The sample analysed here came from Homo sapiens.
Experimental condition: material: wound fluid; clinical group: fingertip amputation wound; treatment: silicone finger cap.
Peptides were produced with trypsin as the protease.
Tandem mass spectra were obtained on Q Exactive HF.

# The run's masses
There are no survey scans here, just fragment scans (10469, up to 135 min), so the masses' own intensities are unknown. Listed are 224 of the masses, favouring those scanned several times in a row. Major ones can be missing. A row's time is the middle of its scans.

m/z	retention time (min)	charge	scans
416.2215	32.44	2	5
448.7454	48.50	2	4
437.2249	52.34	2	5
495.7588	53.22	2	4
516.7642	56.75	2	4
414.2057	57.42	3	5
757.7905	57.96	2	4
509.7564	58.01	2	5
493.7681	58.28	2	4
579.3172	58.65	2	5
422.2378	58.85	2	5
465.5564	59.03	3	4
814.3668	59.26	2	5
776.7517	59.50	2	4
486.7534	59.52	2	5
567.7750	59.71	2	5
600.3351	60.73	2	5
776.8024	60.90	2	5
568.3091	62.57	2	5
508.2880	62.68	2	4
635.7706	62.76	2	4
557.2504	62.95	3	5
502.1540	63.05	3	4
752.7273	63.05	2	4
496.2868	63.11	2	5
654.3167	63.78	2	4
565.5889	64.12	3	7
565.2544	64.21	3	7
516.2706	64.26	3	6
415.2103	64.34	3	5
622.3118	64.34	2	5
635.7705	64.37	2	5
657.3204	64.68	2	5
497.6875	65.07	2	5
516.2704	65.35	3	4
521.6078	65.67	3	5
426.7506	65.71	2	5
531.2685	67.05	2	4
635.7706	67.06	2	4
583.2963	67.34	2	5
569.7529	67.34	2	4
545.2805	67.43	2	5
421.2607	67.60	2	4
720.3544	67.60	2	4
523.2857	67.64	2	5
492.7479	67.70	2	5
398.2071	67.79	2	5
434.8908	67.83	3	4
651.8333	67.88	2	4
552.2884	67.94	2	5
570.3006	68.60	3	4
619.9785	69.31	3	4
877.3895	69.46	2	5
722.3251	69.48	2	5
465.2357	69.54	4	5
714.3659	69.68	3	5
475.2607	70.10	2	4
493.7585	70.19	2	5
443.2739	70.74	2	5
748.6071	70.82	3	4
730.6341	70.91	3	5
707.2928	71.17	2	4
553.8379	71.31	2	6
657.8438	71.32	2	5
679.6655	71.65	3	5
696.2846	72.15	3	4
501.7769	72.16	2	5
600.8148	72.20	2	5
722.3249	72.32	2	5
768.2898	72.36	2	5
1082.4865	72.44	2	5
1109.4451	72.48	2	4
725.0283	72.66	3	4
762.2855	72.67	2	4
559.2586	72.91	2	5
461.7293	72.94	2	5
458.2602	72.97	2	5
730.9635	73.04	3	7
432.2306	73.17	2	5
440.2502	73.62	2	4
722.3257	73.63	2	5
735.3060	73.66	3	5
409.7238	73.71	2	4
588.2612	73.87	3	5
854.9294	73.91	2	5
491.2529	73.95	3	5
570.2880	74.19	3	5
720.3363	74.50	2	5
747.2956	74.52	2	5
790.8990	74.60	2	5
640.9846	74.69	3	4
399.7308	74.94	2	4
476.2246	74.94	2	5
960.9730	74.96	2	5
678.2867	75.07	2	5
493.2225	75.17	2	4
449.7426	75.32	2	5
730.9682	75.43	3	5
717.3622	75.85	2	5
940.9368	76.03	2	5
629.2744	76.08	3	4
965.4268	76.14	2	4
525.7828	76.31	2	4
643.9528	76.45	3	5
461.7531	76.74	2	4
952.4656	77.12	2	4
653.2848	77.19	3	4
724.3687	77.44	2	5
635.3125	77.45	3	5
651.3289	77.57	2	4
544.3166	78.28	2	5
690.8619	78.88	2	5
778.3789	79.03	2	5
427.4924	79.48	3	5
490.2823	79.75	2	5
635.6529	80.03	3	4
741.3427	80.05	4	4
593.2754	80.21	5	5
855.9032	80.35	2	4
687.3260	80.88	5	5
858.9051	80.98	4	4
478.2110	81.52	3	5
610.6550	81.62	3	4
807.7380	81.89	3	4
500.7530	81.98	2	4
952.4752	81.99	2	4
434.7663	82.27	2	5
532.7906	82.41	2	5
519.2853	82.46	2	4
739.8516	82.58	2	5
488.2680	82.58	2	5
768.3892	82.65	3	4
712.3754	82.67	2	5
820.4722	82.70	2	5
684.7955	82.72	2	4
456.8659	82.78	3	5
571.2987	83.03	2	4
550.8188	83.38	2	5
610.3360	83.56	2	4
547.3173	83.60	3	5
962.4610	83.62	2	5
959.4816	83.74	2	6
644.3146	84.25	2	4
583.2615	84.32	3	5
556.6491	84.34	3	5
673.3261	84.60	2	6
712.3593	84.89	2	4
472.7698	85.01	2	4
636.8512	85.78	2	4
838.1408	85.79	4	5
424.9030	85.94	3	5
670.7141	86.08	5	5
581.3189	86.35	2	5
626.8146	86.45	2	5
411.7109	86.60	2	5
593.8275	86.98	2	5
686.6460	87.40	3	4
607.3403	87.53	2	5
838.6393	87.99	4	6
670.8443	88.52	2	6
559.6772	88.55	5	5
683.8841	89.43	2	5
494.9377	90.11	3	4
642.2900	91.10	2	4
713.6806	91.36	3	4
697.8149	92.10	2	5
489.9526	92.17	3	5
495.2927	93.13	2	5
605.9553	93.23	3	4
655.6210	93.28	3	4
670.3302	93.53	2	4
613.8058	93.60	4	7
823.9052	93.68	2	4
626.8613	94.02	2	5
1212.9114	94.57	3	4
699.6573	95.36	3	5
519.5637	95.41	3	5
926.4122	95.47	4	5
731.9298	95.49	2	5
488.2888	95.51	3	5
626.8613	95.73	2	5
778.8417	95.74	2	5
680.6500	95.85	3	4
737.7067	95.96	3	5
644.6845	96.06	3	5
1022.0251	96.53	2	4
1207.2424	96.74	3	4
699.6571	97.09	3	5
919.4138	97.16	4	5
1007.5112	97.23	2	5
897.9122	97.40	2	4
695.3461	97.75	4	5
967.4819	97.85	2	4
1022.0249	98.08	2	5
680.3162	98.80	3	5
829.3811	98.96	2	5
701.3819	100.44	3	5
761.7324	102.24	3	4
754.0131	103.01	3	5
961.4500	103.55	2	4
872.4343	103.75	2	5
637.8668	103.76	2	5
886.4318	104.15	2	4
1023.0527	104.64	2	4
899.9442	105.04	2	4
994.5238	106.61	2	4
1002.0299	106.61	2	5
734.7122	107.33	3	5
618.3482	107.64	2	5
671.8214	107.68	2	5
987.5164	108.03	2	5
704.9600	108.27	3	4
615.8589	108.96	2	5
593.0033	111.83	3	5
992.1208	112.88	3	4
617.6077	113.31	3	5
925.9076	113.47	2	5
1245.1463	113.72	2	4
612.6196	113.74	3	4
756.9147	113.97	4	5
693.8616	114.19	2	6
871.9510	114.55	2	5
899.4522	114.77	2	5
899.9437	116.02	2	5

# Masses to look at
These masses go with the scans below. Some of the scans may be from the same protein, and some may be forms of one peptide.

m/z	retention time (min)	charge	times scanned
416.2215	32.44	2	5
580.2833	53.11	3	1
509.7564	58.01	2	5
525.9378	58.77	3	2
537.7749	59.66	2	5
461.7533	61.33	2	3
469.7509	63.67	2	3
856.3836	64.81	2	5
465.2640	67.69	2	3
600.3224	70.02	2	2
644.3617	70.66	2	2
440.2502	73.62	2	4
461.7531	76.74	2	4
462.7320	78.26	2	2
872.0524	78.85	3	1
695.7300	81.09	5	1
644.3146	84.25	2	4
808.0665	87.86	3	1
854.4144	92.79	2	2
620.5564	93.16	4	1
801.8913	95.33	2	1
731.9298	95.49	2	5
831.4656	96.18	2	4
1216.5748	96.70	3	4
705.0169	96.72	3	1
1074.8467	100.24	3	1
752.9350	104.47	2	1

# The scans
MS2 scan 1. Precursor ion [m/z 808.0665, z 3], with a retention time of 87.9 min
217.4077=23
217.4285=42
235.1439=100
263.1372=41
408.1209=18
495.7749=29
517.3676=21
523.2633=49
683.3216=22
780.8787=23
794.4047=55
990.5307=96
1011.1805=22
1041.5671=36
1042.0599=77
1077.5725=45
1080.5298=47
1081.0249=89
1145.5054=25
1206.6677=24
Candidate: VYAC[Carbamidomethyl]EVTHQGLSSPVTK[Acetyl]SFNR
Reliability: 0.40
Next best: other, 0.60
Protein: Immunoglobulin kappa light chain (P0DOX7) (or a close relative), if the peptide is right
Fragment ions:
235.14 a2
263.14 b2
495.77 y8(2+)
523.26 y4
794.40 y6
990.53 y8
1077.57 y9
1080.53 y19(2+)
1081.02 y19(2+) M+1
1145.51 b10

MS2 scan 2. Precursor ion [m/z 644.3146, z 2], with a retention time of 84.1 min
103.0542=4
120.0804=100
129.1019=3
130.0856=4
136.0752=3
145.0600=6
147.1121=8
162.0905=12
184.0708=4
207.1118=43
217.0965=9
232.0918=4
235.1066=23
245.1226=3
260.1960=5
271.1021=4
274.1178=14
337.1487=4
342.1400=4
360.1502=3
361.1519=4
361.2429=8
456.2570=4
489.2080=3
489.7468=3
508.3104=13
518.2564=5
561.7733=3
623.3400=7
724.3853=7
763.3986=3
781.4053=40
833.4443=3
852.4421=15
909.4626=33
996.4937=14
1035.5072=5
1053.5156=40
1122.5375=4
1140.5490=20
Candidate: FSGSGAGTDFTLK
Reliability: 0.99
Protein: Probable non-functional immunoglobulin kappa variable 2D-24 (IGKV2D-24, A0A075B6R9) (or a close relative)
Fragment ions:
120.08 Imm-F
129.10 y1-18
130.09 y1-17
145.06 internal SG
147.11 y1
207.11 a2
217.10 b2-18
232.09 internal SGS
235.11 b2
260.20 y2
274.12 b3-18
361.15 b4-18
361.24 y3
489.21 b6-18
489.75 y10-18(2+)
508.31 y4
518.26 y11-18(2+)
561.77 y12-18(2+)
623.34 y5
724.39 y6
763.40 y7-18
781.41 y7
852.44 y8
909.46 y9
996.49 y10
1035.51 y11-18
1053.52 y11
1122.54 y12-18
1140.55 y12

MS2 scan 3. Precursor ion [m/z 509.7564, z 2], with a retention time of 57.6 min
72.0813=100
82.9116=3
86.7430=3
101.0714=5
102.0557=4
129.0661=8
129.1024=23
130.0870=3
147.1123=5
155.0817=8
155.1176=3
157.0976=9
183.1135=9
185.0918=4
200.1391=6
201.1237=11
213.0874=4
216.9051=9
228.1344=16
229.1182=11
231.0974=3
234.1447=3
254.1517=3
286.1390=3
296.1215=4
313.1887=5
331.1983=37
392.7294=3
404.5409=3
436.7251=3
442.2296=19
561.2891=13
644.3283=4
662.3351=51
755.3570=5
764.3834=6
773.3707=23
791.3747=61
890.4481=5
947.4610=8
Candidate: AGVETTT[Formyl]PSK
Reliability: 0.65
Next best: AGVETT[Formyl]TPSK, 0.25
Protein: Immunoglobulin lambda constant 2 (IGLC2, P0DOY2) (or a close relative)
Fragment ions (top candidate):
72.08 Imm-V
101.07 a2
102.06 Imm-E
129.07 b2
129.10 y1-18
130.09 y1-17
147.11 y1
157.10 internal GV
185.09 internal PS
200.14 a3
201.12 internal VE-28
213.09 internal ET-18
228.13 b3
229.12 internal VE
231.10 internal ET
234.14 y2
286.14 internal GVE
313.19 y3-18
331.20 y3
436.73 y8-18(2+)
442.23 y4-18
561.29 y5
644.33 y6-18
662.34 y6
773.37 y7-18
791.37 y7
890.45 y8
947.46 y9

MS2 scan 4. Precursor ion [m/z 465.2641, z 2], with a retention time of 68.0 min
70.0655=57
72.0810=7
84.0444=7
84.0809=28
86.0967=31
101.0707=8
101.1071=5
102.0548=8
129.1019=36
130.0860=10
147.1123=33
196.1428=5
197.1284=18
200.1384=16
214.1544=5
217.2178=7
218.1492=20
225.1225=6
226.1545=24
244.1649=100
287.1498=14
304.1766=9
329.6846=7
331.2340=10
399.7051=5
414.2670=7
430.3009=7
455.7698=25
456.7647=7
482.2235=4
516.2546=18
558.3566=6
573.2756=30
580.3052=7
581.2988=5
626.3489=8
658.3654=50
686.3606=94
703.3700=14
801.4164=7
Candidate: FRPDGLPK
Reliability: 0.99
Protein: Serum amyloid A-4 protein (SAA4, P35542)
Fragment ions:
70.07 Imm-P
84.08 Imm-K-17
86.10 Imm-L/I
101.11 Imm-K
129.10 y1-18
130.09 y1-17
147.11 y1
226.15 y2-18
244.16 y2
287.15 b2-17
304.18 b2
414.27 y4
516.25 b4
573.28 b5
626.35 y6
658.37 a6
686.36 b6

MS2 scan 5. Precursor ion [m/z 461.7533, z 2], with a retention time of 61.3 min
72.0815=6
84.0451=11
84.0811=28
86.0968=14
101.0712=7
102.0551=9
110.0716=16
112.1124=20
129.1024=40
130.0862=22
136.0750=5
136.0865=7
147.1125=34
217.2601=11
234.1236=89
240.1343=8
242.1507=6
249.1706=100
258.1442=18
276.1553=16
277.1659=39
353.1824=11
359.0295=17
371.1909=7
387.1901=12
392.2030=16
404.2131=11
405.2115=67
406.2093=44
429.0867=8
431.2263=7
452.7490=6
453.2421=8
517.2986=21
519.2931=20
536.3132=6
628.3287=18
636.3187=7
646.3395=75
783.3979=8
Candidate: [Delta:H(2)C(2)]-LHELQEK
Reliability: 0.90
Protein: Apolipoprotein A-I (APOA1, P02647)
Fragment ions:
84.05 Imm-E-18
84.08 Imm-K-17
86.10 Imm-L/I
101.07 Imm-Q
102.06 Imm-E
110.07 Imm-H
112.11 a1
129.10 y1-18
130.09 y1-17
147.11 y1
242.15 internal LQ
249.17 a2
258.14 y2-18
276.16 y2
277.17 b2
353.18 internal ELQ-18
371.19 internal ELQ
387.19 y3-17
392.20 y6(2+)
404.21 y3
406.21 b3
452.75 precursor-18(2+)
453.24 precursor-17(2+)
517.30 y4
519.29 b4
628.33 y5-18
646.34 y5
783.40 y6

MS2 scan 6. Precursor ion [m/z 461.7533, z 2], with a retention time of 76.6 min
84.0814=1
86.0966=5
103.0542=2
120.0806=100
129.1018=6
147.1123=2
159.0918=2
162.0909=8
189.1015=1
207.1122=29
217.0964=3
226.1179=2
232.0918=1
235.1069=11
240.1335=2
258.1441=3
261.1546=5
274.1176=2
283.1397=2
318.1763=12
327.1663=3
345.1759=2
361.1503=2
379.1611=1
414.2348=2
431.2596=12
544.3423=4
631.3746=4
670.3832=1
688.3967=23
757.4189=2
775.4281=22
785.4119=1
Candidate: FSGSILGNK
Reliability: 0.50
Next best: FSGSLIGNK, 0.50
Protein: Immunoglobulin lambda variable 8-61 (IGLV8-61, A0A075B6I0)
Fragment ions (top candidate):
84.08 Imm-K-17
86.10 Imm-L/I
120.08 Imm-F
129.10 y1-18
147.11 y1
207.11 a2
217.10 b2-18
232.09 internal SGS
235.11 b2
240.13 internal GSI-18
258.14 internal GSI
261.15 y2
274.12 b3-18
318.18 y3
345.18 internal SGSI
361.15 b4-18
379.16 b4
414.23 y4-17
431.26 y4
544.34 y5
631.37 y6
670.38 y7-18
688.40 y7
757.42 y8-18
775.43 y8

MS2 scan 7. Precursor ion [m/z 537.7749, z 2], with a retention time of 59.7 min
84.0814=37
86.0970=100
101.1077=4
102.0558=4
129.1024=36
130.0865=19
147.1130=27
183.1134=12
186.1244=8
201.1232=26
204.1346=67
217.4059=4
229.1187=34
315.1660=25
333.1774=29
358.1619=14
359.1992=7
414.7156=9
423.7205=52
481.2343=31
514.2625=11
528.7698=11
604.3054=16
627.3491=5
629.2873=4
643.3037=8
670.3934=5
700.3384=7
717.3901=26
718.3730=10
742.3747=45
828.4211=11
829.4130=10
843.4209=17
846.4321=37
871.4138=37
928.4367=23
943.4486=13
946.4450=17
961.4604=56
Candidate: LDELRDEGK
Reliability: 0.99
Protein: Albumin (ALB, P02768)
Fragment ions:
84.08 Imm-K-17
86.10 Imm-L/I
101.11 Imm-K
102.06 Imm-E
129.10 y1-18
130.09 y1-17
147.11 y1
186.12 y2-18
201.12 a2
204.13 y2
229.12 b2
315.17 y3-18
333.18 y3
358.16 b3
359.20 y6(2+)
414.72 y7-18(2+)
423.72 y7(2+)
481.23 y8(2+)
514.26 internal DELR
528.77 precursor-18(2+)
604.31 y5
627.35 b5
717.39 y6
742.37 b6
828.42 y7-18
829.41 y7-17
843.42 a7
846.43 y7
871.41 b7
928.44 b8
943.45 y8-18
961.46 y8

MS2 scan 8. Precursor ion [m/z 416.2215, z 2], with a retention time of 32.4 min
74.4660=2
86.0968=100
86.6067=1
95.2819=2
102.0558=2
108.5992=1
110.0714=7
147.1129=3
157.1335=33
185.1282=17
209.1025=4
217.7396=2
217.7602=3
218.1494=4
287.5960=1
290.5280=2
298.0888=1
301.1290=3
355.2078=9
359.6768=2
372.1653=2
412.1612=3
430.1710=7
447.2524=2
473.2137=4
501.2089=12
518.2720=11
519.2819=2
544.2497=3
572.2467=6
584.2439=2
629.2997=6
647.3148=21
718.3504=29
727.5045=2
Candidate: LAEYHAK
Reliability: 0.99
Protein: Apolipoprotein A-I (APOA1, P02647)
Fragment ions:
86.10 Imm-L/I
102.06 Imm-E
110.07 Imm-H
147.11 y1
157.13 a2
185.13 b2
209.10 internal HA
218.15 y2
301.13 internal YH
355.21 y3
359.68 y6(2+)
372.17 internal YHA
412.16 internal EYH-18
430.17 internal EYH
501.21 internal AEYH
518.27 y4
629.30 y5-18
647.31 y5
718.35 y6

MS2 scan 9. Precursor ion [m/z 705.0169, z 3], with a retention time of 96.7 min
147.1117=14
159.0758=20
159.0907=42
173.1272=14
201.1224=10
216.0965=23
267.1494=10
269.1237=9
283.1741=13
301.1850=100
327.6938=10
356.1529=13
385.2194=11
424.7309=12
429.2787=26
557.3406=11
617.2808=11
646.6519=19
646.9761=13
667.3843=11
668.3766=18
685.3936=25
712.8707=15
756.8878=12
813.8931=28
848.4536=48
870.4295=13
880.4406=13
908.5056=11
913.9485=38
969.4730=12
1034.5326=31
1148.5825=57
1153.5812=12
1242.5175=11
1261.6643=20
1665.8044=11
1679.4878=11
Candidate: ASQSIS[Formyl]SYLNWYQQKPGK
Reliability: 0.45
Next best: ASQSISS[Formyl]YLNWYQQKPGK, 0.45
Protein: Immunoglobulin kappa variable 1-39 (IGKV1-39, P01597)
Fragment ions (top candidate):
147.11 y1
159.08 b2
159.09 Imm-W
173.13 internal SI-28
201.12 internal SI
216.10 internal SQ
269.12 b3-18
283.17 y3-18
301.19 y3
356.15 b4-18
385.22 internal QQK
424.73 y7(2+)
429.28 y4
557.34 y5
685.39 y6
712.87 y11(2+)
813.89 y13(2+)
848.45 y7
870.43 y14(2+)
913.95 y15(2+)
969.47 y16-17(2+)
1034.53 y8
1148.58 y9
1261.66 y10

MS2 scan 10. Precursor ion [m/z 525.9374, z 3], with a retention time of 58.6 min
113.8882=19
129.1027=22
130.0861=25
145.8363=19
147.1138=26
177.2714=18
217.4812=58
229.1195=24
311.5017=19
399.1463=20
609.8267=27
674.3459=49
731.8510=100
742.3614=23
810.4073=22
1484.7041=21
Candidate: LDELRDEGK[Carbamidomethyl]ASSAK
Reliability: 0.15
Next best: LDELRD[Carbamidomethyl]EGKASSAK, 0.10; LDELRDE[Carbamidomethyl]GKASSAK, 0.10; other, 0.65
Protein: Albumin (ALB, P02768), if the peptide is right
Fragment ions (top candidate):
129.10 y1-18
130.09 y1-17
147.11 y1
229.12 b2
609.83 y11(2+)
674.35 y12(2+)
731.85 y13(2+)
742.36 b6

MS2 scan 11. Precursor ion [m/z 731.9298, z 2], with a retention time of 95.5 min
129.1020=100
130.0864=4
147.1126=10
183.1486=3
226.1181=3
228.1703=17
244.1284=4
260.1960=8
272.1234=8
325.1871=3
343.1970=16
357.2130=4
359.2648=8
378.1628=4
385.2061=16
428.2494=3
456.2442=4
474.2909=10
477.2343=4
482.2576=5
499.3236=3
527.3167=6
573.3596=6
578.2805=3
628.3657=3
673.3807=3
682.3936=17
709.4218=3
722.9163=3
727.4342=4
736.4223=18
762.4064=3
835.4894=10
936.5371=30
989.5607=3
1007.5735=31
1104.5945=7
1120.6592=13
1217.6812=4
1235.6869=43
Candidate: VKDLATVYVDVLK
Reliability: 0.99
Protein: Apolipoprotein A-I (APOA1, P02647)
Fragment ions:
129.10 y1-18
130.09 y1-17
147.11 y1
228.17 b2
244.13 internal KD
260.20 y2
325.19 b3-18
343.20 b3
357.21 internal KDL
359.26 y3
378.16 internal YVD
428.25 internal KDLA
474.29 y4
477.23 internal VYVD
499.32 a5
527.32 b5
573.36 y5
628.37 b6
682.39 y12(2+)
709.42 b7-18
722.92 precursor-18(2+)
727.43 b7
736.42 y6
835.49 y7
936.54 y8
989.56 b9
1007.57 y9
1104.59 b10
1120.66 y10
1217.68 y11-18
1235.69 y11

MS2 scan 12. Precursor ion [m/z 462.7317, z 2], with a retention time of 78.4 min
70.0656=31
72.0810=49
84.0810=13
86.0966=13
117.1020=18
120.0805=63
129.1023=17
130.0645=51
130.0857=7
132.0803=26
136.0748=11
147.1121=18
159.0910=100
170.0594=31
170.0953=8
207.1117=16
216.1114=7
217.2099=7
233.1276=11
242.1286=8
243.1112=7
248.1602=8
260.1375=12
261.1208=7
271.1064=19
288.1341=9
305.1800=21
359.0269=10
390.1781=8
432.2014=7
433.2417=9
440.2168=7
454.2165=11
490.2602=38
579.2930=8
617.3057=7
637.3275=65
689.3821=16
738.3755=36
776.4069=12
Candidate: WTFGQGTK
Reliability: 0.99
Protein: Immunoglobulin kappa joining 1 (IGKJ1, A0A0A0MT89)
Fragment ions:
84.08 Imm-K-17
120.08 Imm-F
129.10 y1-18
130.09 y1-17
147.11 y1
159.09 Imm-W
248.16 y2
260.14 a2
288.13 b2
305.18 y3
390.18 internal FGQG
433.24 y4
454.22 precursor-17(2+)
490.26 y5
637.33 y6
738.38 y7

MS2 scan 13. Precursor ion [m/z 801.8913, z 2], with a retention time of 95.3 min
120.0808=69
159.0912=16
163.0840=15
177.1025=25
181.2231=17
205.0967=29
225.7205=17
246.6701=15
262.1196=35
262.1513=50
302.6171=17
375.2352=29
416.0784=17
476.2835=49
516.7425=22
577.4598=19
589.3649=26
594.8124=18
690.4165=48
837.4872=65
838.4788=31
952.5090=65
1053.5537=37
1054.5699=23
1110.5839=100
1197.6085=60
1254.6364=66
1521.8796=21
Candidate: no reliable match

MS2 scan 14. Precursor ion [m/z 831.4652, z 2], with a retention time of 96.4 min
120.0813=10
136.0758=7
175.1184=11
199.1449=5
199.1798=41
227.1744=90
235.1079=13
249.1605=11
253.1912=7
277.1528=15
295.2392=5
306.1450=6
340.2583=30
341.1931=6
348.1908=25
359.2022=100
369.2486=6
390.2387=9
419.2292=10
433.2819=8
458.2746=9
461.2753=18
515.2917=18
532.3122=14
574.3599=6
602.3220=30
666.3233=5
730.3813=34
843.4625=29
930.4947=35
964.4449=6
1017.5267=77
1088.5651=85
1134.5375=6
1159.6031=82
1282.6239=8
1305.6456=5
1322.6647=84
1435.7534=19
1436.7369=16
Candidate: LLIYAASSLQSGVPSR
Reliability: 0.99
Protein: Immunoglobulin kappa variable 1-39 (IGKV1-39, P01597) (or a close relative)
Fragment ions:
136.08 Imm-Y
175.12 y1
199.18 a2
227.17 b2
235.11 internal YA
249.16 internal IY-28
277.15 internal IY
306.15 internal YAA
340.26 b3
341.19 y3-18
348.19 internal IYA
359.20 y3
390.24 internal LIY
419.23 internal IYAA
458.27 y4
461.28 internal LIYA
515.29 y5
574.36 b5
602.32 y6
730.38 y7
843.46 y8
930.49 y9
1017.53 y10
1088.57 y11
1159.60 y12
1305.65 y13-17
1322.66 y13
1435.75 y14

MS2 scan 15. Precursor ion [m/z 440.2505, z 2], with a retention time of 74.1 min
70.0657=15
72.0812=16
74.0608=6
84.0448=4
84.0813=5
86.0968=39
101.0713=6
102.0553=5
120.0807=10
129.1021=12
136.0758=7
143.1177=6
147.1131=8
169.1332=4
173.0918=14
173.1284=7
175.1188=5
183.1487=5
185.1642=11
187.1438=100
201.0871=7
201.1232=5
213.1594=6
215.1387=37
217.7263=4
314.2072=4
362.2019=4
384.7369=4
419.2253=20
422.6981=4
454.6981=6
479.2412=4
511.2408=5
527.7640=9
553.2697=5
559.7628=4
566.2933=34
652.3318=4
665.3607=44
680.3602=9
Candidate: TLVFASNK
Reliability: 0.95
Protein: Calicin (CCIN, Q13939)
Fragment ions:
72.08 Imm-V
74.06 a1
84.08 Imm-K-17
86.10 Imm-L/I
120.08 Imm-F
129.10 y1-18
147.11 y1
185.16 internal LV-28
187.14 a2
213.16 internal LV
215.14 b2
314.21 b3
419.23 y4
566.29 y5
665.36 y6

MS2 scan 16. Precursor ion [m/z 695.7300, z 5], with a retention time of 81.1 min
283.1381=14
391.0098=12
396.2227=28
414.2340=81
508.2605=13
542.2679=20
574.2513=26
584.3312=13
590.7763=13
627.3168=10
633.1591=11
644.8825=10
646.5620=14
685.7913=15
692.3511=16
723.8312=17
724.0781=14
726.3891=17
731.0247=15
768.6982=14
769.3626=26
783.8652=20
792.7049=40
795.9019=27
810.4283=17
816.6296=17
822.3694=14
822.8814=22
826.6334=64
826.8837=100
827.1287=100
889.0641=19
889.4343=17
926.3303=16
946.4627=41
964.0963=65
Candidate: AVGDKLPEC[Carbamidomethyl]EADDGC[Carbamidomethyl]PK[Acetyl]PPEIAHGYVEHSVR
Reliability: 0.30
Next best: other, 0.70
Protein: Haptoglobin (HP, P00738), if the peptide is right
Fragment ions:
414.23 internal GDKL
542.27 y9(2+)
584.33 b6
627.32 y5
692.35 y18(3+)
726.39 y6
792.70 y21(3+)
795.90 y14(2+)
810.43 b8
889.06 y23(3+)
946.46 y8

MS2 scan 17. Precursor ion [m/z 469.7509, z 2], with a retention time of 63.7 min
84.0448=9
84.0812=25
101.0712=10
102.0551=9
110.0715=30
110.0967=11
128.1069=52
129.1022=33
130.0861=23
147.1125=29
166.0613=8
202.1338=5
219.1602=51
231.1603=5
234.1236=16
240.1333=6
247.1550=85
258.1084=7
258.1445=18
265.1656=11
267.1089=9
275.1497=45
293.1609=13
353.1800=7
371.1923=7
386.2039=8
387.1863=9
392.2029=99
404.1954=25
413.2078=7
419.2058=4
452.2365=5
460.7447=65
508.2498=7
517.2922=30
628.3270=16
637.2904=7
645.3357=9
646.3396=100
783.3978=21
Against scan 5, this peptide measures about 16.00 Da heavier. Recurring here: that scan's y1, y4, y5, y6 and y6(2+). Shifted by that mass: scan 5's b2 to 293.16.
Candidate: [Acetyl]-LHELQEK
Reliability: 0.85
Next best: other, 0.15
Protein: Apolipoprotein A-I (APOA1, P02647)
Fragment ions:
84.04 Imm-E-18
84.08 Imm-K-17
101.07 Imm-Q
102.06 Imm-E
110.07 Imm-H
128.11 a1
129.10 y1-18
130.09 y1-17
147.11 y1
258.11 internal QE
258.14 y2-18
265.17 a2
267.11 internal HE
275.15 b2-18
293.16 b2
353.18 internal ELQ-18
371.19 internal ELQ
386.20 y3-18
387.19 y3-17
392.20 y6(2+)
404.20 b3-18
460.74 precursor-18(2+)
508.25 internal HELQ
517.29 y4
628.33 y5-18
645.34 b5-18
646.34 y5
783.40 y6

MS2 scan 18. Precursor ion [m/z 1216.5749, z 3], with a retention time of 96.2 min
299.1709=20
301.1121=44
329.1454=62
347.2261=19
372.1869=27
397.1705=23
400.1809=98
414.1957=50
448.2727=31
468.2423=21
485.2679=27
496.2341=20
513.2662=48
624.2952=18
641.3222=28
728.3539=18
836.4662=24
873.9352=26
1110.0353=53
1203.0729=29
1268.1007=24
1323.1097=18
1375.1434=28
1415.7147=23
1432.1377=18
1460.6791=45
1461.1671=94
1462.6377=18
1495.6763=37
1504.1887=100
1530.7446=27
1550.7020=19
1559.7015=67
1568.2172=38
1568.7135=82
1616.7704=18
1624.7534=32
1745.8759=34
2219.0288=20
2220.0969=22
Candidate: VDNALQSGNSQESVTEQDSKDSTYS[Formyl]LSSTLTLSK
Reliability: 0.15
Next best: VDNALQSGNSQESVTEQDSKDS[Formyl]TYSLSSTLTLSK, 0.15; VDNALQSGNSQESVTEQDSKDST[Formyl]YSLSSTLTLSK, 0.10; other, 0.60
Protein: Immunoglobulin kappa light chain (P0DOX7) (or a close relative), if the peptide is right
Fragment ions (top candidate):
299.17 internal NAL
301.11 internal DNA
329.15 b3
347.23 y3
372.19 a4
400.18 b4
414.20 internal DNAL
448.27 y4
485.27 a5
496.23 b5-17
513.27 b5
624.30 b6-17
641.32 b6
728.35 b7
836.47 y8
1110.04 y20(2+)
1203.07 y22(2+)
1323.11 y24-17(2+)
1375.14 y25(2+)
1415.71 y13
1460.68 y27(2+)
1495.68 y28-17(2+)
1504.19 y28(2+)
1530.74 y14
1559.70 y29-17(2+)
1568.22 y29(2+)
1568.71 y29(2+) M+1
1624.75 y30(2+)
1745.88 y16
2219.03 y20

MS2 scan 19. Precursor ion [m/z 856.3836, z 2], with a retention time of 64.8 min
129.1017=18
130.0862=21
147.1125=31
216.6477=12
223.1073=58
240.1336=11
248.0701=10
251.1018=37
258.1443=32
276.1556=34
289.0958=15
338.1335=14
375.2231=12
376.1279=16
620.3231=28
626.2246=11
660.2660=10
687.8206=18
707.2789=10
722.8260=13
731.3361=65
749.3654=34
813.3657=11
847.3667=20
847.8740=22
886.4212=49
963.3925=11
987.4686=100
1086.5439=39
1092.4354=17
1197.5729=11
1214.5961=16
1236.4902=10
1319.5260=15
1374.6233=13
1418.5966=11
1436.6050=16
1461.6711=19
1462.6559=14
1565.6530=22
Candidate: SYSC[Carbamidomethyl]QVTHEGSTVEK
Reliability: 0.99
Protein: Immunoglobulin lambda-1 light chain (P0DOX8) (or a close relative)
Fragment ions:
129.10 y1-18
130.09 y1-17
147.11 y1
223.11 a2
248.07 internal SC[Carbamidomethyl]
251.10 b2
258.14 y2-18
276.16 y2
289.10 internal C[Carbamidomethyl]Q
338.13 b3
375.22 y3
376.13 internal SC[Carbamidomethyl]Q
620.32 y6
626.22 b5
660.27 b12-18(2+)
687.82 y12(2+)
707.28 b6-18
722.83 y13-17(2+)
731.34 y13(2+)
749.37 y7
847.37 precursor-18(2+)
847.87 precursor-17(2+)
886.42 y8
963.39 b8
987.47 y9
1086.54 y10
1092.44 b9
1197.57 y11-17
1214.60 y11
1236.49 b11
1319.53 b12-18
1374.62 y12
1418.60 b13-18
1436.61 b13
1461.67 y13
1565.65 b14

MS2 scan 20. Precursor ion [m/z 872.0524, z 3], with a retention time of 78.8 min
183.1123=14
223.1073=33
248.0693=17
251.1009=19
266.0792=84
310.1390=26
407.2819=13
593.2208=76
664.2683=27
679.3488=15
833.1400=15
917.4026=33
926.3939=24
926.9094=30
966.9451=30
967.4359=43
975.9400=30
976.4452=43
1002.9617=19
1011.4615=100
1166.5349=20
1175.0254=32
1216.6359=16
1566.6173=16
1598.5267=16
Candidate: SYSC[Carbamidomethyl]QVTH[Carbamidomethyl]EGSTVEKTVAPTEC[Carbamidomethyl]S
Reliability: 0.15
Next best: SYSC[Carbamidomethyl]QVTHEGSTVEK[Carbamidomethyl]TVAPTEC[Carbamidomethyl]S, 0.10; SYSC[Carbamidomethyl]QVTHE[Carbamidomethyl]GSTVEKTVAPTEC[Carbamidomethyl]S, 0.05; SYSC[Carbamidomethyl]QVTHEGSTVE[Carbamidomethyl]KTVAPTEC[Carbamidomethyl]S, 0.05; other, 0.65
Protein: Immunoglobulin lambda-1 light chain (P0DOX8) (or a close relative), if the peptide is right
Fragment ions (top candidate):
223.11 a2
248.07 y2-18
251.10 b2
266.08 y2
310.14 a3
593.22 y5
917.40 b16-18(2+)
966.95 b17-18(2+)
967.44 b17-17(2+)
975.94 b17(2+)
976.45 b17(2+) M+1
1011.46 b18(2+)
1175.03 b21(2+)

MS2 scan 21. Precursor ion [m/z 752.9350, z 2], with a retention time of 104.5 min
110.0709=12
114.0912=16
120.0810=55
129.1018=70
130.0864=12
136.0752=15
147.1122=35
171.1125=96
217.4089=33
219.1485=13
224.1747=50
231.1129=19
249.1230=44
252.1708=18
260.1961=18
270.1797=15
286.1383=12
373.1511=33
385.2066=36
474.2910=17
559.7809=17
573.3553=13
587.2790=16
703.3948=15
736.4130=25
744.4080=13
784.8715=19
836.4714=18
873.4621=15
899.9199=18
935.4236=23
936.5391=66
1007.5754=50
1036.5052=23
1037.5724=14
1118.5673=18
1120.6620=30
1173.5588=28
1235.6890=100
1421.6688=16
Relative to scan 11, this peptide measures about 42.01 Da heavier. Recurring here: scan 11's y2, y4, y5, y6, y8, y9, y10 and y11. Moved by the same mass, divided by the ion's charge: scan 11's b2 to 270.18, b3 to 385.21, y12(2+) to 703.39.
Candidate: VK[Acetyl]DLATVYVDVLK
Reliability: 0.90
Protein: Apolipoprotein A-I (APOA1, P02647)
Fragment ions:
129.10 y1-18
130.09 y1-17
136.08 Imm-Y
147.11 y1
252.17 b2-18
260.20 y2
270.18 b2
286.14 internal K[Acetyl]D
385.21 b3
474.29 y4
573.36 y5
703.39 y12(2+)
736.41 y6
744.41 precursor-17(2+)
936.54 y8
1007.58 y9
1120.66 y10
1235.69 y11

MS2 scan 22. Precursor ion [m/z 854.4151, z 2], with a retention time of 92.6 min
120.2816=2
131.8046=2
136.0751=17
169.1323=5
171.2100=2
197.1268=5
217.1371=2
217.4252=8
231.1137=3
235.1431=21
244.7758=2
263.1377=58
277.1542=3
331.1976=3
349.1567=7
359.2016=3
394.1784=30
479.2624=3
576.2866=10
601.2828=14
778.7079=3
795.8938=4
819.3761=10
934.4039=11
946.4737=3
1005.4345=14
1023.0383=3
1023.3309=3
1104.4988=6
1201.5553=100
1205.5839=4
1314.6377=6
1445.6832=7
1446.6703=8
Candidate: YVMLPVADQDQC[Carbamidomethyl]IR
Reliability: 0.99
Protein: Haptoglobin (HP, P00738)
Fragment ions:
136.08 Imm-Y
169.13 internal PV-28
197.13 internal PV
231.11 internal VM
235.14 a2
263.14 b2
394.18 b3
576.29 y4
601.28 y10(2+)
819.38 y6
934.40 y7
1005.43 y8
1104.50 y9
1201.56 y10
1314.64 y11
1445.68 y12

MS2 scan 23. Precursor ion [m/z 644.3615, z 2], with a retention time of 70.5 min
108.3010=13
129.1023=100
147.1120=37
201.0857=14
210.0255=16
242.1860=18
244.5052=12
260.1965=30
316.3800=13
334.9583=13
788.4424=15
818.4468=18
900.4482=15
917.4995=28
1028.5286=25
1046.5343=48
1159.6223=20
Candidate: KIEEQLTLE[Carbamidomethyl]K
Reliability: 0.55
Next best: KIEE[Carbamidomethyl]QLTLEK, 0.10; other, 0.35
Protein: Leukocyte elastase inhibitor (SERPINB1, P30740), if the peptide is right
Fragment ions (top candidate):
129.10 y1-18
147.11 y1
242.19 b2
788.44 y6
917.50 y7
1028.53 y8-18
1046.53 y8
1159.62 y9

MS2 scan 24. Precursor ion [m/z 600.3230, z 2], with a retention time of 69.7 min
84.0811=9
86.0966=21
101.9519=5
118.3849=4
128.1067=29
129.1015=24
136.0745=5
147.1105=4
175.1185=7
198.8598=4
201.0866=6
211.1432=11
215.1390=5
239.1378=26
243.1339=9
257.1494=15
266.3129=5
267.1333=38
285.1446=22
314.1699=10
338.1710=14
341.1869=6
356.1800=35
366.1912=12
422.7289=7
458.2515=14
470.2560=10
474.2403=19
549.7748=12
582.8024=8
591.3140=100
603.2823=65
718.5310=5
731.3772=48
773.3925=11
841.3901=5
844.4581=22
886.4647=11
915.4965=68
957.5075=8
Candidate: no reliable match

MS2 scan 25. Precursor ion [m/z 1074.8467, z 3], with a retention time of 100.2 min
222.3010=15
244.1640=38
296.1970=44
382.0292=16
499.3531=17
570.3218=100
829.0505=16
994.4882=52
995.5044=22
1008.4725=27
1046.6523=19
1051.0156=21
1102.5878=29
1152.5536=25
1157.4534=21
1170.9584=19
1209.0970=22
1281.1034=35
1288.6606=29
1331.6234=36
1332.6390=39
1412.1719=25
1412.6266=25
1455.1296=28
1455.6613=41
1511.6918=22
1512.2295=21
Candidate: VTISC[Carbamidomethyl]TGSS[Formyl]SNIGAGYDVHWYQQLPGTAPK
Reliability: 0.10
Next best: VTISC[Carbamidomethyl]TGS[Formyl]SSNIGAGYDVHWYQQLPGTAPK, 0.10; VTISC[Carbamidomethyl]TGSSS[Formyl]NIGAGYDVHWYQQLPGTAPK, 0.10; other, 0.70
Protein: Immunoglobulin lambda variable 1-40 (IGLV1-40, P01703), if the peptide is right
Fragment ions (top candidate):
244.16 y2
296.20 b3-18
570.32 y6
994.49 y18(2+)
1051.02 y19(2+)
1102.59 y10
1281.10 y24(2+)
1288.66 y11
1331.62 y25(2+)
1455.13 y27(2+)
1511.69 y28(2+)

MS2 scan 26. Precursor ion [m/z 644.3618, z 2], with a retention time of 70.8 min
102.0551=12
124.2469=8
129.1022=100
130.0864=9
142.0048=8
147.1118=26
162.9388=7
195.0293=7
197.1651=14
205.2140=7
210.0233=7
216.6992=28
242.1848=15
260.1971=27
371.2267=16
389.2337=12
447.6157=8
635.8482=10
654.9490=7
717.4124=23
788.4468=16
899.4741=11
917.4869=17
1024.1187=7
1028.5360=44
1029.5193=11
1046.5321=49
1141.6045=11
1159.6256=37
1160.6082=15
Candidate: KIEEQLTLE[Carbamidomethyl]K
Reliability: 0.30
Next best: KIEE[Carbamidomethyl]QLTLEK, 0.20; other, 0.50
Protein: Leukocyte elastase inhibitor (SERPINB1, P30740), if the peptide is right
Fragment ions (top candidate):
102.06 Imm-E
129.10 y1-18
130.09 y1-17
147.11 y1
242.18 b2
371.23 b3
635.85 precursor-17(2+)
788.45 y6
899.47 y7-18
917.49 y7
1046.53 y8
1141.60 b9

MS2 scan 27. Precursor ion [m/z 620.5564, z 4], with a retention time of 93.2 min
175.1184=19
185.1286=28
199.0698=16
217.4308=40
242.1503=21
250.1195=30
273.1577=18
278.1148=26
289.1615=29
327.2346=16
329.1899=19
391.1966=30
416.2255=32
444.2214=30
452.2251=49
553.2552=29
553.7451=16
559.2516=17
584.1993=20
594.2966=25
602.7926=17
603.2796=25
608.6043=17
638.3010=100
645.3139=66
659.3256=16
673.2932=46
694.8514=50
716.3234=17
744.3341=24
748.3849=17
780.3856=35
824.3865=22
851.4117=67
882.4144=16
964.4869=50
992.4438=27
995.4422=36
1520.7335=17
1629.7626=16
Candidate: ALGISPFHEHAEVVFTANDS[Formyl]GPR
Reliability: 0.85
Next best: other, 0.15
Protein: Transthyretin (TTR, P02766)
Fragment ions:
175.12 y1
185.13 b2
242.15 b3
329.19 y3
444.22 y4
559.25 y5
602.79 y22(4+)
645.31 b12(2+)
673.29 y6
694.85 b13(2+)
744.33 y7
992.44 y9

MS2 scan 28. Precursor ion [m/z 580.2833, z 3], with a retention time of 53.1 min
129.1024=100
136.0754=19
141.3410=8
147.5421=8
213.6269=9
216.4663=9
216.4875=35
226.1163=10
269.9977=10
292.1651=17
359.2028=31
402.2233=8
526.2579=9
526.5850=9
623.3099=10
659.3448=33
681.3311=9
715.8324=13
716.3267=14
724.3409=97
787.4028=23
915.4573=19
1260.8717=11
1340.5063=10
Candidate: YKSDSDKQQGSGVPSR
Reliability: 0.90
Protein: Immunoglobulin lambda variable 5-39 (IGLV5-39, A0A0G2JS06) (or a close relative)
Fragment ions:
136.08 Imm-Y
292.17 b2
359.20 y3
623.31 y12(2+)
659.34 y7
715.83 y14-17(2+)
724.34 y14(2+)
787.40 y8
915.46 y9

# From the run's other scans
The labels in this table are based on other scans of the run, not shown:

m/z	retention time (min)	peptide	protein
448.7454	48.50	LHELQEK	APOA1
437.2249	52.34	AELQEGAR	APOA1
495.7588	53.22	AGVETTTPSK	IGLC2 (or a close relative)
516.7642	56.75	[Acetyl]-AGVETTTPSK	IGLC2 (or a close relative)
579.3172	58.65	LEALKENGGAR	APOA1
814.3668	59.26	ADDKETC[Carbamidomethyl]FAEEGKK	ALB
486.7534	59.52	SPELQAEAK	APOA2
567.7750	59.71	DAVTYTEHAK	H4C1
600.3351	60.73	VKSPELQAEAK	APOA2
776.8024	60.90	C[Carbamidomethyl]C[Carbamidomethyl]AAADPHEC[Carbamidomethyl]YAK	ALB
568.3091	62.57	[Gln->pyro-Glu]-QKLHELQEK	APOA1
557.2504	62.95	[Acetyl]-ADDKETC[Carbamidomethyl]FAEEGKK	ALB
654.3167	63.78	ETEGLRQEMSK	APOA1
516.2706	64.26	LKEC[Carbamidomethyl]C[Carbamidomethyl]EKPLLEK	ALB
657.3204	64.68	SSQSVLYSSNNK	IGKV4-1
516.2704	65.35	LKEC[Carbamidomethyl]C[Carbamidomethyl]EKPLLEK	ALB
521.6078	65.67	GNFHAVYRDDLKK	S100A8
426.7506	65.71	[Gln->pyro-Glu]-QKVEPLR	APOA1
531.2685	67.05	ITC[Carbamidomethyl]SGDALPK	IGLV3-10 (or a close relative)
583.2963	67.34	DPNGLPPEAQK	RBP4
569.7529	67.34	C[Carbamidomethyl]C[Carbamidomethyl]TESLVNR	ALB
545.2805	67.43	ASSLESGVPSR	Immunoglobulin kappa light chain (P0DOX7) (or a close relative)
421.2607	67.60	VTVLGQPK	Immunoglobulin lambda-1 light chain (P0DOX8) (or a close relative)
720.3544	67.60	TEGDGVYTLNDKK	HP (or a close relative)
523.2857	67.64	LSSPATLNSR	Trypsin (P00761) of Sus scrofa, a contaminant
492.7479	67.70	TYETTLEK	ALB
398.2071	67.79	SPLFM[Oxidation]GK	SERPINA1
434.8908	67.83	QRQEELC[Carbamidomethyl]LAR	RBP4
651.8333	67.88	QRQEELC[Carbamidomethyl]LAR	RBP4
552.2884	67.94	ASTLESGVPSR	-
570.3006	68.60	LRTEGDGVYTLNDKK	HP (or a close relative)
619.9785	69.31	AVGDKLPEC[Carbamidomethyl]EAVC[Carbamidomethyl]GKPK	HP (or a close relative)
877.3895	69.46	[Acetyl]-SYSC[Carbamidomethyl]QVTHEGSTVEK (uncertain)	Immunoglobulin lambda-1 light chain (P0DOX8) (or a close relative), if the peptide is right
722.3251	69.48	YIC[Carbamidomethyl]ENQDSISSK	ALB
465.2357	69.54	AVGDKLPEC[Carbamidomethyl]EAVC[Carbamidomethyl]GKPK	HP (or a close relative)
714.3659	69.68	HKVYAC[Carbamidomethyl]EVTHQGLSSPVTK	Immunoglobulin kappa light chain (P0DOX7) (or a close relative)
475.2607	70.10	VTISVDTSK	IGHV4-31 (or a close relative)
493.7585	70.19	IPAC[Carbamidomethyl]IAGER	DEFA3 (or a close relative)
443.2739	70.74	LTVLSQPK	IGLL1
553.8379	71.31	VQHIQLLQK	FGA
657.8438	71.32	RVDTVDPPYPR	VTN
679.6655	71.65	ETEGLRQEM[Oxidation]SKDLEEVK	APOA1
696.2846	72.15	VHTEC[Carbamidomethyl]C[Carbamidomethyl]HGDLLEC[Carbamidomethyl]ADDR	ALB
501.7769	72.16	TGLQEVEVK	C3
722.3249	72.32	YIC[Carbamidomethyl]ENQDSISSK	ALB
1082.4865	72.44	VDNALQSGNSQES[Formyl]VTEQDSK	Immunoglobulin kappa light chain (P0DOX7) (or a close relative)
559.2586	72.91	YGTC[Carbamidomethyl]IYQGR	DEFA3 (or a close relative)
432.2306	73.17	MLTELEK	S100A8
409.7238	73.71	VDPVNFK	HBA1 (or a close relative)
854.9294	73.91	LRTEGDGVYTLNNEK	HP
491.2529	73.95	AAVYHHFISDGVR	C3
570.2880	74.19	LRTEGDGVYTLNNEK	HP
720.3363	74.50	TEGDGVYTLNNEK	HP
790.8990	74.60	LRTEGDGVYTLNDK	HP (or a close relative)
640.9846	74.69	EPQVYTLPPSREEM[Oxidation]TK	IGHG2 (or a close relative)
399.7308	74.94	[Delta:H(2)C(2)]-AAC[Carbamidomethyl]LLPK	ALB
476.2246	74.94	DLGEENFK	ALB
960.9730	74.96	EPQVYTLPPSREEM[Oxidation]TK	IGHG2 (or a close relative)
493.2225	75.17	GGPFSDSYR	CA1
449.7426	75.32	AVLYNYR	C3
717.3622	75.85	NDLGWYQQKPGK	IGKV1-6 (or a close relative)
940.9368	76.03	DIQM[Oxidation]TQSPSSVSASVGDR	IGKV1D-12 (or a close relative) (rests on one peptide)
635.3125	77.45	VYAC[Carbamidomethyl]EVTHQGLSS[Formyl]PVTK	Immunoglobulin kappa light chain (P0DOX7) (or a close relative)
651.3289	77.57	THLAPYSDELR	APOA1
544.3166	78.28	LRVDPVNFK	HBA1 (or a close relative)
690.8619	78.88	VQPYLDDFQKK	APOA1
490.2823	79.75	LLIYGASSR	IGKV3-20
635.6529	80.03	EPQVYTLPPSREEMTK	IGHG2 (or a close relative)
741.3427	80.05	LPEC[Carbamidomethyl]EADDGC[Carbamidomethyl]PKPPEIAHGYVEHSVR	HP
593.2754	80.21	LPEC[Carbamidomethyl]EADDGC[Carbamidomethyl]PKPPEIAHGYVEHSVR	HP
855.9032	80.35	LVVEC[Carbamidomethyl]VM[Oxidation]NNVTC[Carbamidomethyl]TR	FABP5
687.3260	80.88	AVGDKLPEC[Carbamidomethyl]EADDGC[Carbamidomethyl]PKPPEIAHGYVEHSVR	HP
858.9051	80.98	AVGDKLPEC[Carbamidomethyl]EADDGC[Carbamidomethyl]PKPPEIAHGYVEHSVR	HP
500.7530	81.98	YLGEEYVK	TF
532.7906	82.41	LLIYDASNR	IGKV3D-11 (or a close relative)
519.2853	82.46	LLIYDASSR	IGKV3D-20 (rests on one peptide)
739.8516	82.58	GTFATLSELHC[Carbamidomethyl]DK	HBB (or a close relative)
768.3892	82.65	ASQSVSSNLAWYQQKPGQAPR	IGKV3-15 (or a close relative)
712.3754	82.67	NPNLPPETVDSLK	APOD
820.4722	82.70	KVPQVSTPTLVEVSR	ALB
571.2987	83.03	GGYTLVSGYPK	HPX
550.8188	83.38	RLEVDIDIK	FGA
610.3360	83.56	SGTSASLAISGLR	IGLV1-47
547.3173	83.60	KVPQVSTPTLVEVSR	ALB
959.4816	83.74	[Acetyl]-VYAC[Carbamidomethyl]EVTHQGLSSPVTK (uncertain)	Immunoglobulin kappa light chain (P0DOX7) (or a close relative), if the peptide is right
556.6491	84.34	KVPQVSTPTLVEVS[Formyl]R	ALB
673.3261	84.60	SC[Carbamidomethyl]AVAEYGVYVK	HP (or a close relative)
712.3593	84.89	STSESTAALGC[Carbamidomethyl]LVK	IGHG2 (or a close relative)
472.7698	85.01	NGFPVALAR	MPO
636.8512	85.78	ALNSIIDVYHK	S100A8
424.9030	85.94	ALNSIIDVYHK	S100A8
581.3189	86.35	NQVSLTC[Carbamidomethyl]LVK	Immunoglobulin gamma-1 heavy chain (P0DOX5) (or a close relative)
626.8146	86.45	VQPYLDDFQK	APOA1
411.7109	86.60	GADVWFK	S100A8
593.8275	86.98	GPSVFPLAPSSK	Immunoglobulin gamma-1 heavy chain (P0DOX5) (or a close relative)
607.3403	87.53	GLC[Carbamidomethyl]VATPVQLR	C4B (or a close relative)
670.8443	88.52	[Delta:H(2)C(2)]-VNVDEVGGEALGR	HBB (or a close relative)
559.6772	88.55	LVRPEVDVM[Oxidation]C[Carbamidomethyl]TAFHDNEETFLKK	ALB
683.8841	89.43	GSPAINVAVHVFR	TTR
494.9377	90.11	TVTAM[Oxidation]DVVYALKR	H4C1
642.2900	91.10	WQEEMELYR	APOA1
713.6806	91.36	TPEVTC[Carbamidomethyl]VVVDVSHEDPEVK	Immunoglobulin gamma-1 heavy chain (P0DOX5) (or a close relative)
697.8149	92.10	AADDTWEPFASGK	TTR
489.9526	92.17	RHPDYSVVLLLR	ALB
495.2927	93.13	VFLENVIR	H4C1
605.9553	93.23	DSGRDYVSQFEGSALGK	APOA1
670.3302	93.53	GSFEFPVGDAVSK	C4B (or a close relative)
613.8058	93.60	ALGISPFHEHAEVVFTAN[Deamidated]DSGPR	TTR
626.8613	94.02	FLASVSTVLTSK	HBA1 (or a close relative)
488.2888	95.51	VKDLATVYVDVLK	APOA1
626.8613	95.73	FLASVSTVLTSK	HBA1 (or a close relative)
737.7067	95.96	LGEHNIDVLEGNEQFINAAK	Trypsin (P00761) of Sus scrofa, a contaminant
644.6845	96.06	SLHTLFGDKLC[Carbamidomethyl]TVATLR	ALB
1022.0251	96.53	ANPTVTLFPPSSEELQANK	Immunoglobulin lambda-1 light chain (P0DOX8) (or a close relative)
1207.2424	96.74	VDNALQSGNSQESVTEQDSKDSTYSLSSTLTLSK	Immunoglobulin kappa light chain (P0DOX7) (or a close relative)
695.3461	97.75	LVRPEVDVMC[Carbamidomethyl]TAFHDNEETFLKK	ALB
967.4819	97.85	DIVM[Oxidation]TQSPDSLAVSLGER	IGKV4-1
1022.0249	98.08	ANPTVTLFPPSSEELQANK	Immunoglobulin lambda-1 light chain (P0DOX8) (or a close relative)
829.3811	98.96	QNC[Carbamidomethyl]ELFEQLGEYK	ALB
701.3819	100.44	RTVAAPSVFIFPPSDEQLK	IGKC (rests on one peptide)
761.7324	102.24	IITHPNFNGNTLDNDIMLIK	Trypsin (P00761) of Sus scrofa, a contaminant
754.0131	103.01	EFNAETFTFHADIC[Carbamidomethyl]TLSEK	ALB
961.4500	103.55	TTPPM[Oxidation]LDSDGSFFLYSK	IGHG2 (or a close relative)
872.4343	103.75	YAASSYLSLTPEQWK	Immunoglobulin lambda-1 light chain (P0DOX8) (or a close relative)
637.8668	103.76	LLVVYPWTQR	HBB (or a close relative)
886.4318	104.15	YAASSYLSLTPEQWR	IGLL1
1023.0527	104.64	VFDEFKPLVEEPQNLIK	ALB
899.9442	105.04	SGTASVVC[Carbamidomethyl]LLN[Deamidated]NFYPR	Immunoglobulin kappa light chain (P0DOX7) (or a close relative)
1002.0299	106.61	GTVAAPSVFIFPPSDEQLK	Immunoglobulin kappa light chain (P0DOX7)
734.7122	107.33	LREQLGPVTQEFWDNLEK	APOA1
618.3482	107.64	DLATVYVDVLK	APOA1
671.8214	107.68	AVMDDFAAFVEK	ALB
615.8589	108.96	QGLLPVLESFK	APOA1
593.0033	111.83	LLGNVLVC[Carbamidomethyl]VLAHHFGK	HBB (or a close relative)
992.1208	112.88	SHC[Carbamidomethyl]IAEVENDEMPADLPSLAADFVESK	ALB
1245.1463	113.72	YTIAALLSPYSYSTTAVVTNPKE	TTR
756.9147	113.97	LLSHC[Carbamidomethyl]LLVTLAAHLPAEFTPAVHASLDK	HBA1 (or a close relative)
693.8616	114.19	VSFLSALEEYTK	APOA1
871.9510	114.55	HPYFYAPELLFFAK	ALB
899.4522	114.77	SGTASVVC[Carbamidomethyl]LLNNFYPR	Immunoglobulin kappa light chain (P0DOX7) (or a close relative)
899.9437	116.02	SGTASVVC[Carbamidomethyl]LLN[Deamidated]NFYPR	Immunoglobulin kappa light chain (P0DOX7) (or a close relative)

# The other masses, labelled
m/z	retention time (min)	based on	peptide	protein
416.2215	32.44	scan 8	LAEYHAK	APOA1
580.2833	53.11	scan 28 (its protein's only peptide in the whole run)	YKSDSDKQQGSGVPSR	IGLV5-39 (or a close relative) (rests on one peptide)
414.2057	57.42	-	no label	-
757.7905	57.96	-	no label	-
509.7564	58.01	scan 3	AGVETTT[Formyl]PSK (site uncertain)	IGLC2 (or a close relative)
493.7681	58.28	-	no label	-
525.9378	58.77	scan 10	LDELRDEGK[Carbamidomethyl]ASSAK (only a guess)	ALB, if the peptide is right
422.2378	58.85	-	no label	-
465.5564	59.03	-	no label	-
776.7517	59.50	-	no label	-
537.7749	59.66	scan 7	LDELRDEGK	ALB
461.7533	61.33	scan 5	[Delta:H(2)C(2)]-LHELQEK	APOA1
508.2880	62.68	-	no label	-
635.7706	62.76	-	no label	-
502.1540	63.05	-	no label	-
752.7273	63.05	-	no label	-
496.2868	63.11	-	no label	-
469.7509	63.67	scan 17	[Acetyl]-LHELQEK	APOA1
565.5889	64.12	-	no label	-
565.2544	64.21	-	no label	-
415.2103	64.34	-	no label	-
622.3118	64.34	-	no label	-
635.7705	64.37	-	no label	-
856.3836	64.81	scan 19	SYSC[Carbamidomethyl]QVTHEGSTVEK	Immunoglobulin lambda-1 light chain (P0DOX8) (or a close relative)
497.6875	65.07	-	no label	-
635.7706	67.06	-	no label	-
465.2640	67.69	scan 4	FRPDGLPK	SAA4
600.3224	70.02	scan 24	no label	-
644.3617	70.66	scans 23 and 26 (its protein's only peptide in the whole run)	KIEEQLTLE[Carbamidomethyl]K (uncertain)	SERPINB1, if the peptide is right (rests on one peptide)
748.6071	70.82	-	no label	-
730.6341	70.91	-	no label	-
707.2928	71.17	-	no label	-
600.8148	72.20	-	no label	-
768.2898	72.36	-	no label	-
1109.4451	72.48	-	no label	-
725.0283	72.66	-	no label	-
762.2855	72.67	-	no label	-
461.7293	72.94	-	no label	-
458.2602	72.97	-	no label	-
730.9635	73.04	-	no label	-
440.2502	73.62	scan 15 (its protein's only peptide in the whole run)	TLVFASNK	CCIN (rests on one peptide)
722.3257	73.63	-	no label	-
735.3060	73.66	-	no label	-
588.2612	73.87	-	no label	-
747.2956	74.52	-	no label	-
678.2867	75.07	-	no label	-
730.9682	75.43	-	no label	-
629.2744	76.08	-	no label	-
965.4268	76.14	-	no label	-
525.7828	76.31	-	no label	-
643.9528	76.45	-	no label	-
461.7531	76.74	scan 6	FSGSILGNK (I or L uncertain)	IGLV8-61
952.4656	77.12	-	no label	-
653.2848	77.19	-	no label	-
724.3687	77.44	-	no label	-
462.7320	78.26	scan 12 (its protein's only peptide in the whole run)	WTFGQGTK	IGKJ1 (rests on one peptide)
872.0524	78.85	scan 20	SYSC[Carbamidomethyl]QVTH[Carbamidomethyl]EGSTVEKTVAPTEC[Carbamidomethyl]S (only a guess)	Immunoglobulin lambda-1 light chain (P0DOX8) (or a close relative), if the peptide is right
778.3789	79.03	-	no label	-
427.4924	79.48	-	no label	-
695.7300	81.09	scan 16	AVGDKLPEC[Carbamidomethyl]EADDGC[Carbamidomethyl]PK[Acetyl]PPEIAHGYVEHSVR (only a guess)	HP, if the peptide is right
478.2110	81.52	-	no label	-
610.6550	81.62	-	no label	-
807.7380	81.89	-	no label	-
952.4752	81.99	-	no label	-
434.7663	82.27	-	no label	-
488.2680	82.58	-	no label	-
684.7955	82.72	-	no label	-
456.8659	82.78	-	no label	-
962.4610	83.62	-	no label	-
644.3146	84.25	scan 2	FSGSGAGTDFTLK	IGKV2D-24 (or a close relative)
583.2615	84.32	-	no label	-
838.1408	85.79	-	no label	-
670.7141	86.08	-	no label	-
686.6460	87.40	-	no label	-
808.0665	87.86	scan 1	VYAC[Carbamidomethyl]EVTHQGLSSPVTK[Acetyl]SFNR (only a guess)	Immunoglobulin kappa light chain (P0DOX7) (or a close relative), if the peptide is right
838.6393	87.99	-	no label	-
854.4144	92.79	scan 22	YVMLPVADQDQC[Carbamidomethyl]IR	HP
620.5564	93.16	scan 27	ALGISPFHEHAEVVFTANDS[Formyl]GPR	TTR
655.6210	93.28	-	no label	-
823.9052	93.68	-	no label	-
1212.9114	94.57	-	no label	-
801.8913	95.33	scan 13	no label	-
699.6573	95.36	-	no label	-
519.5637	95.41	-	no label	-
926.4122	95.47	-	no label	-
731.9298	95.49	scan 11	VKDLATVYVDVLK	APOA1
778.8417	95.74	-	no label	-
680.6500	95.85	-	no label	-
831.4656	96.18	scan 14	LLIYAASSLQSGVPSR	IGKV1-39 (or a close relative)
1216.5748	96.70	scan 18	VDNALQSGNSQESVTEQDSKDSTYS[Formyl]LSSTLTLSK (only a guess)	Immunoglobulin kappa light chain (P0DOX7) (or a close relative), if the peptide is right
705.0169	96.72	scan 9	ASQSIS[Formyl]SYLNWYQQKPGK (site uncertain)	IGKV1-39
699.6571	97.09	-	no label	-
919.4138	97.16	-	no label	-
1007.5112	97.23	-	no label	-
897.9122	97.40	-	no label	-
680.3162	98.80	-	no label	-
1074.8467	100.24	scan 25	VTISC[Carbamidomethyl]TGSS[Formyl]SNIGAGYDVHWYQQLPGTAPK (only a guess)	IGLV1-40, if the peptide is right
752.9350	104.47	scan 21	VK[Acetyl]DLATVYVDVLK	APOA1
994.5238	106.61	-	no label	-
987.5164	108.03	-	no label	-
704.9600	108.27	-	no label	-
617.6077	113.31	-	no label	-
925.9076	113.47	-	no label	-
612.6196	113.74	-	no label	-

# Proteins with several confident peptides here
- Scans 5, 8, 11, 17 and 21: 3 peptides of Apolipoprotein A-I (APOA1, P02647). These scans cover residues 35-47, 158-164 and 213-219 of its 267 residues.
- Scans 9 and 14: 2 peptides of Immunoglobulin kappa variable 1-39 (IGKV1-39, P01597). These scans cover residues 47-64 and 68-83 of its 117 residues. 1 of the peptides could also come from a close relative.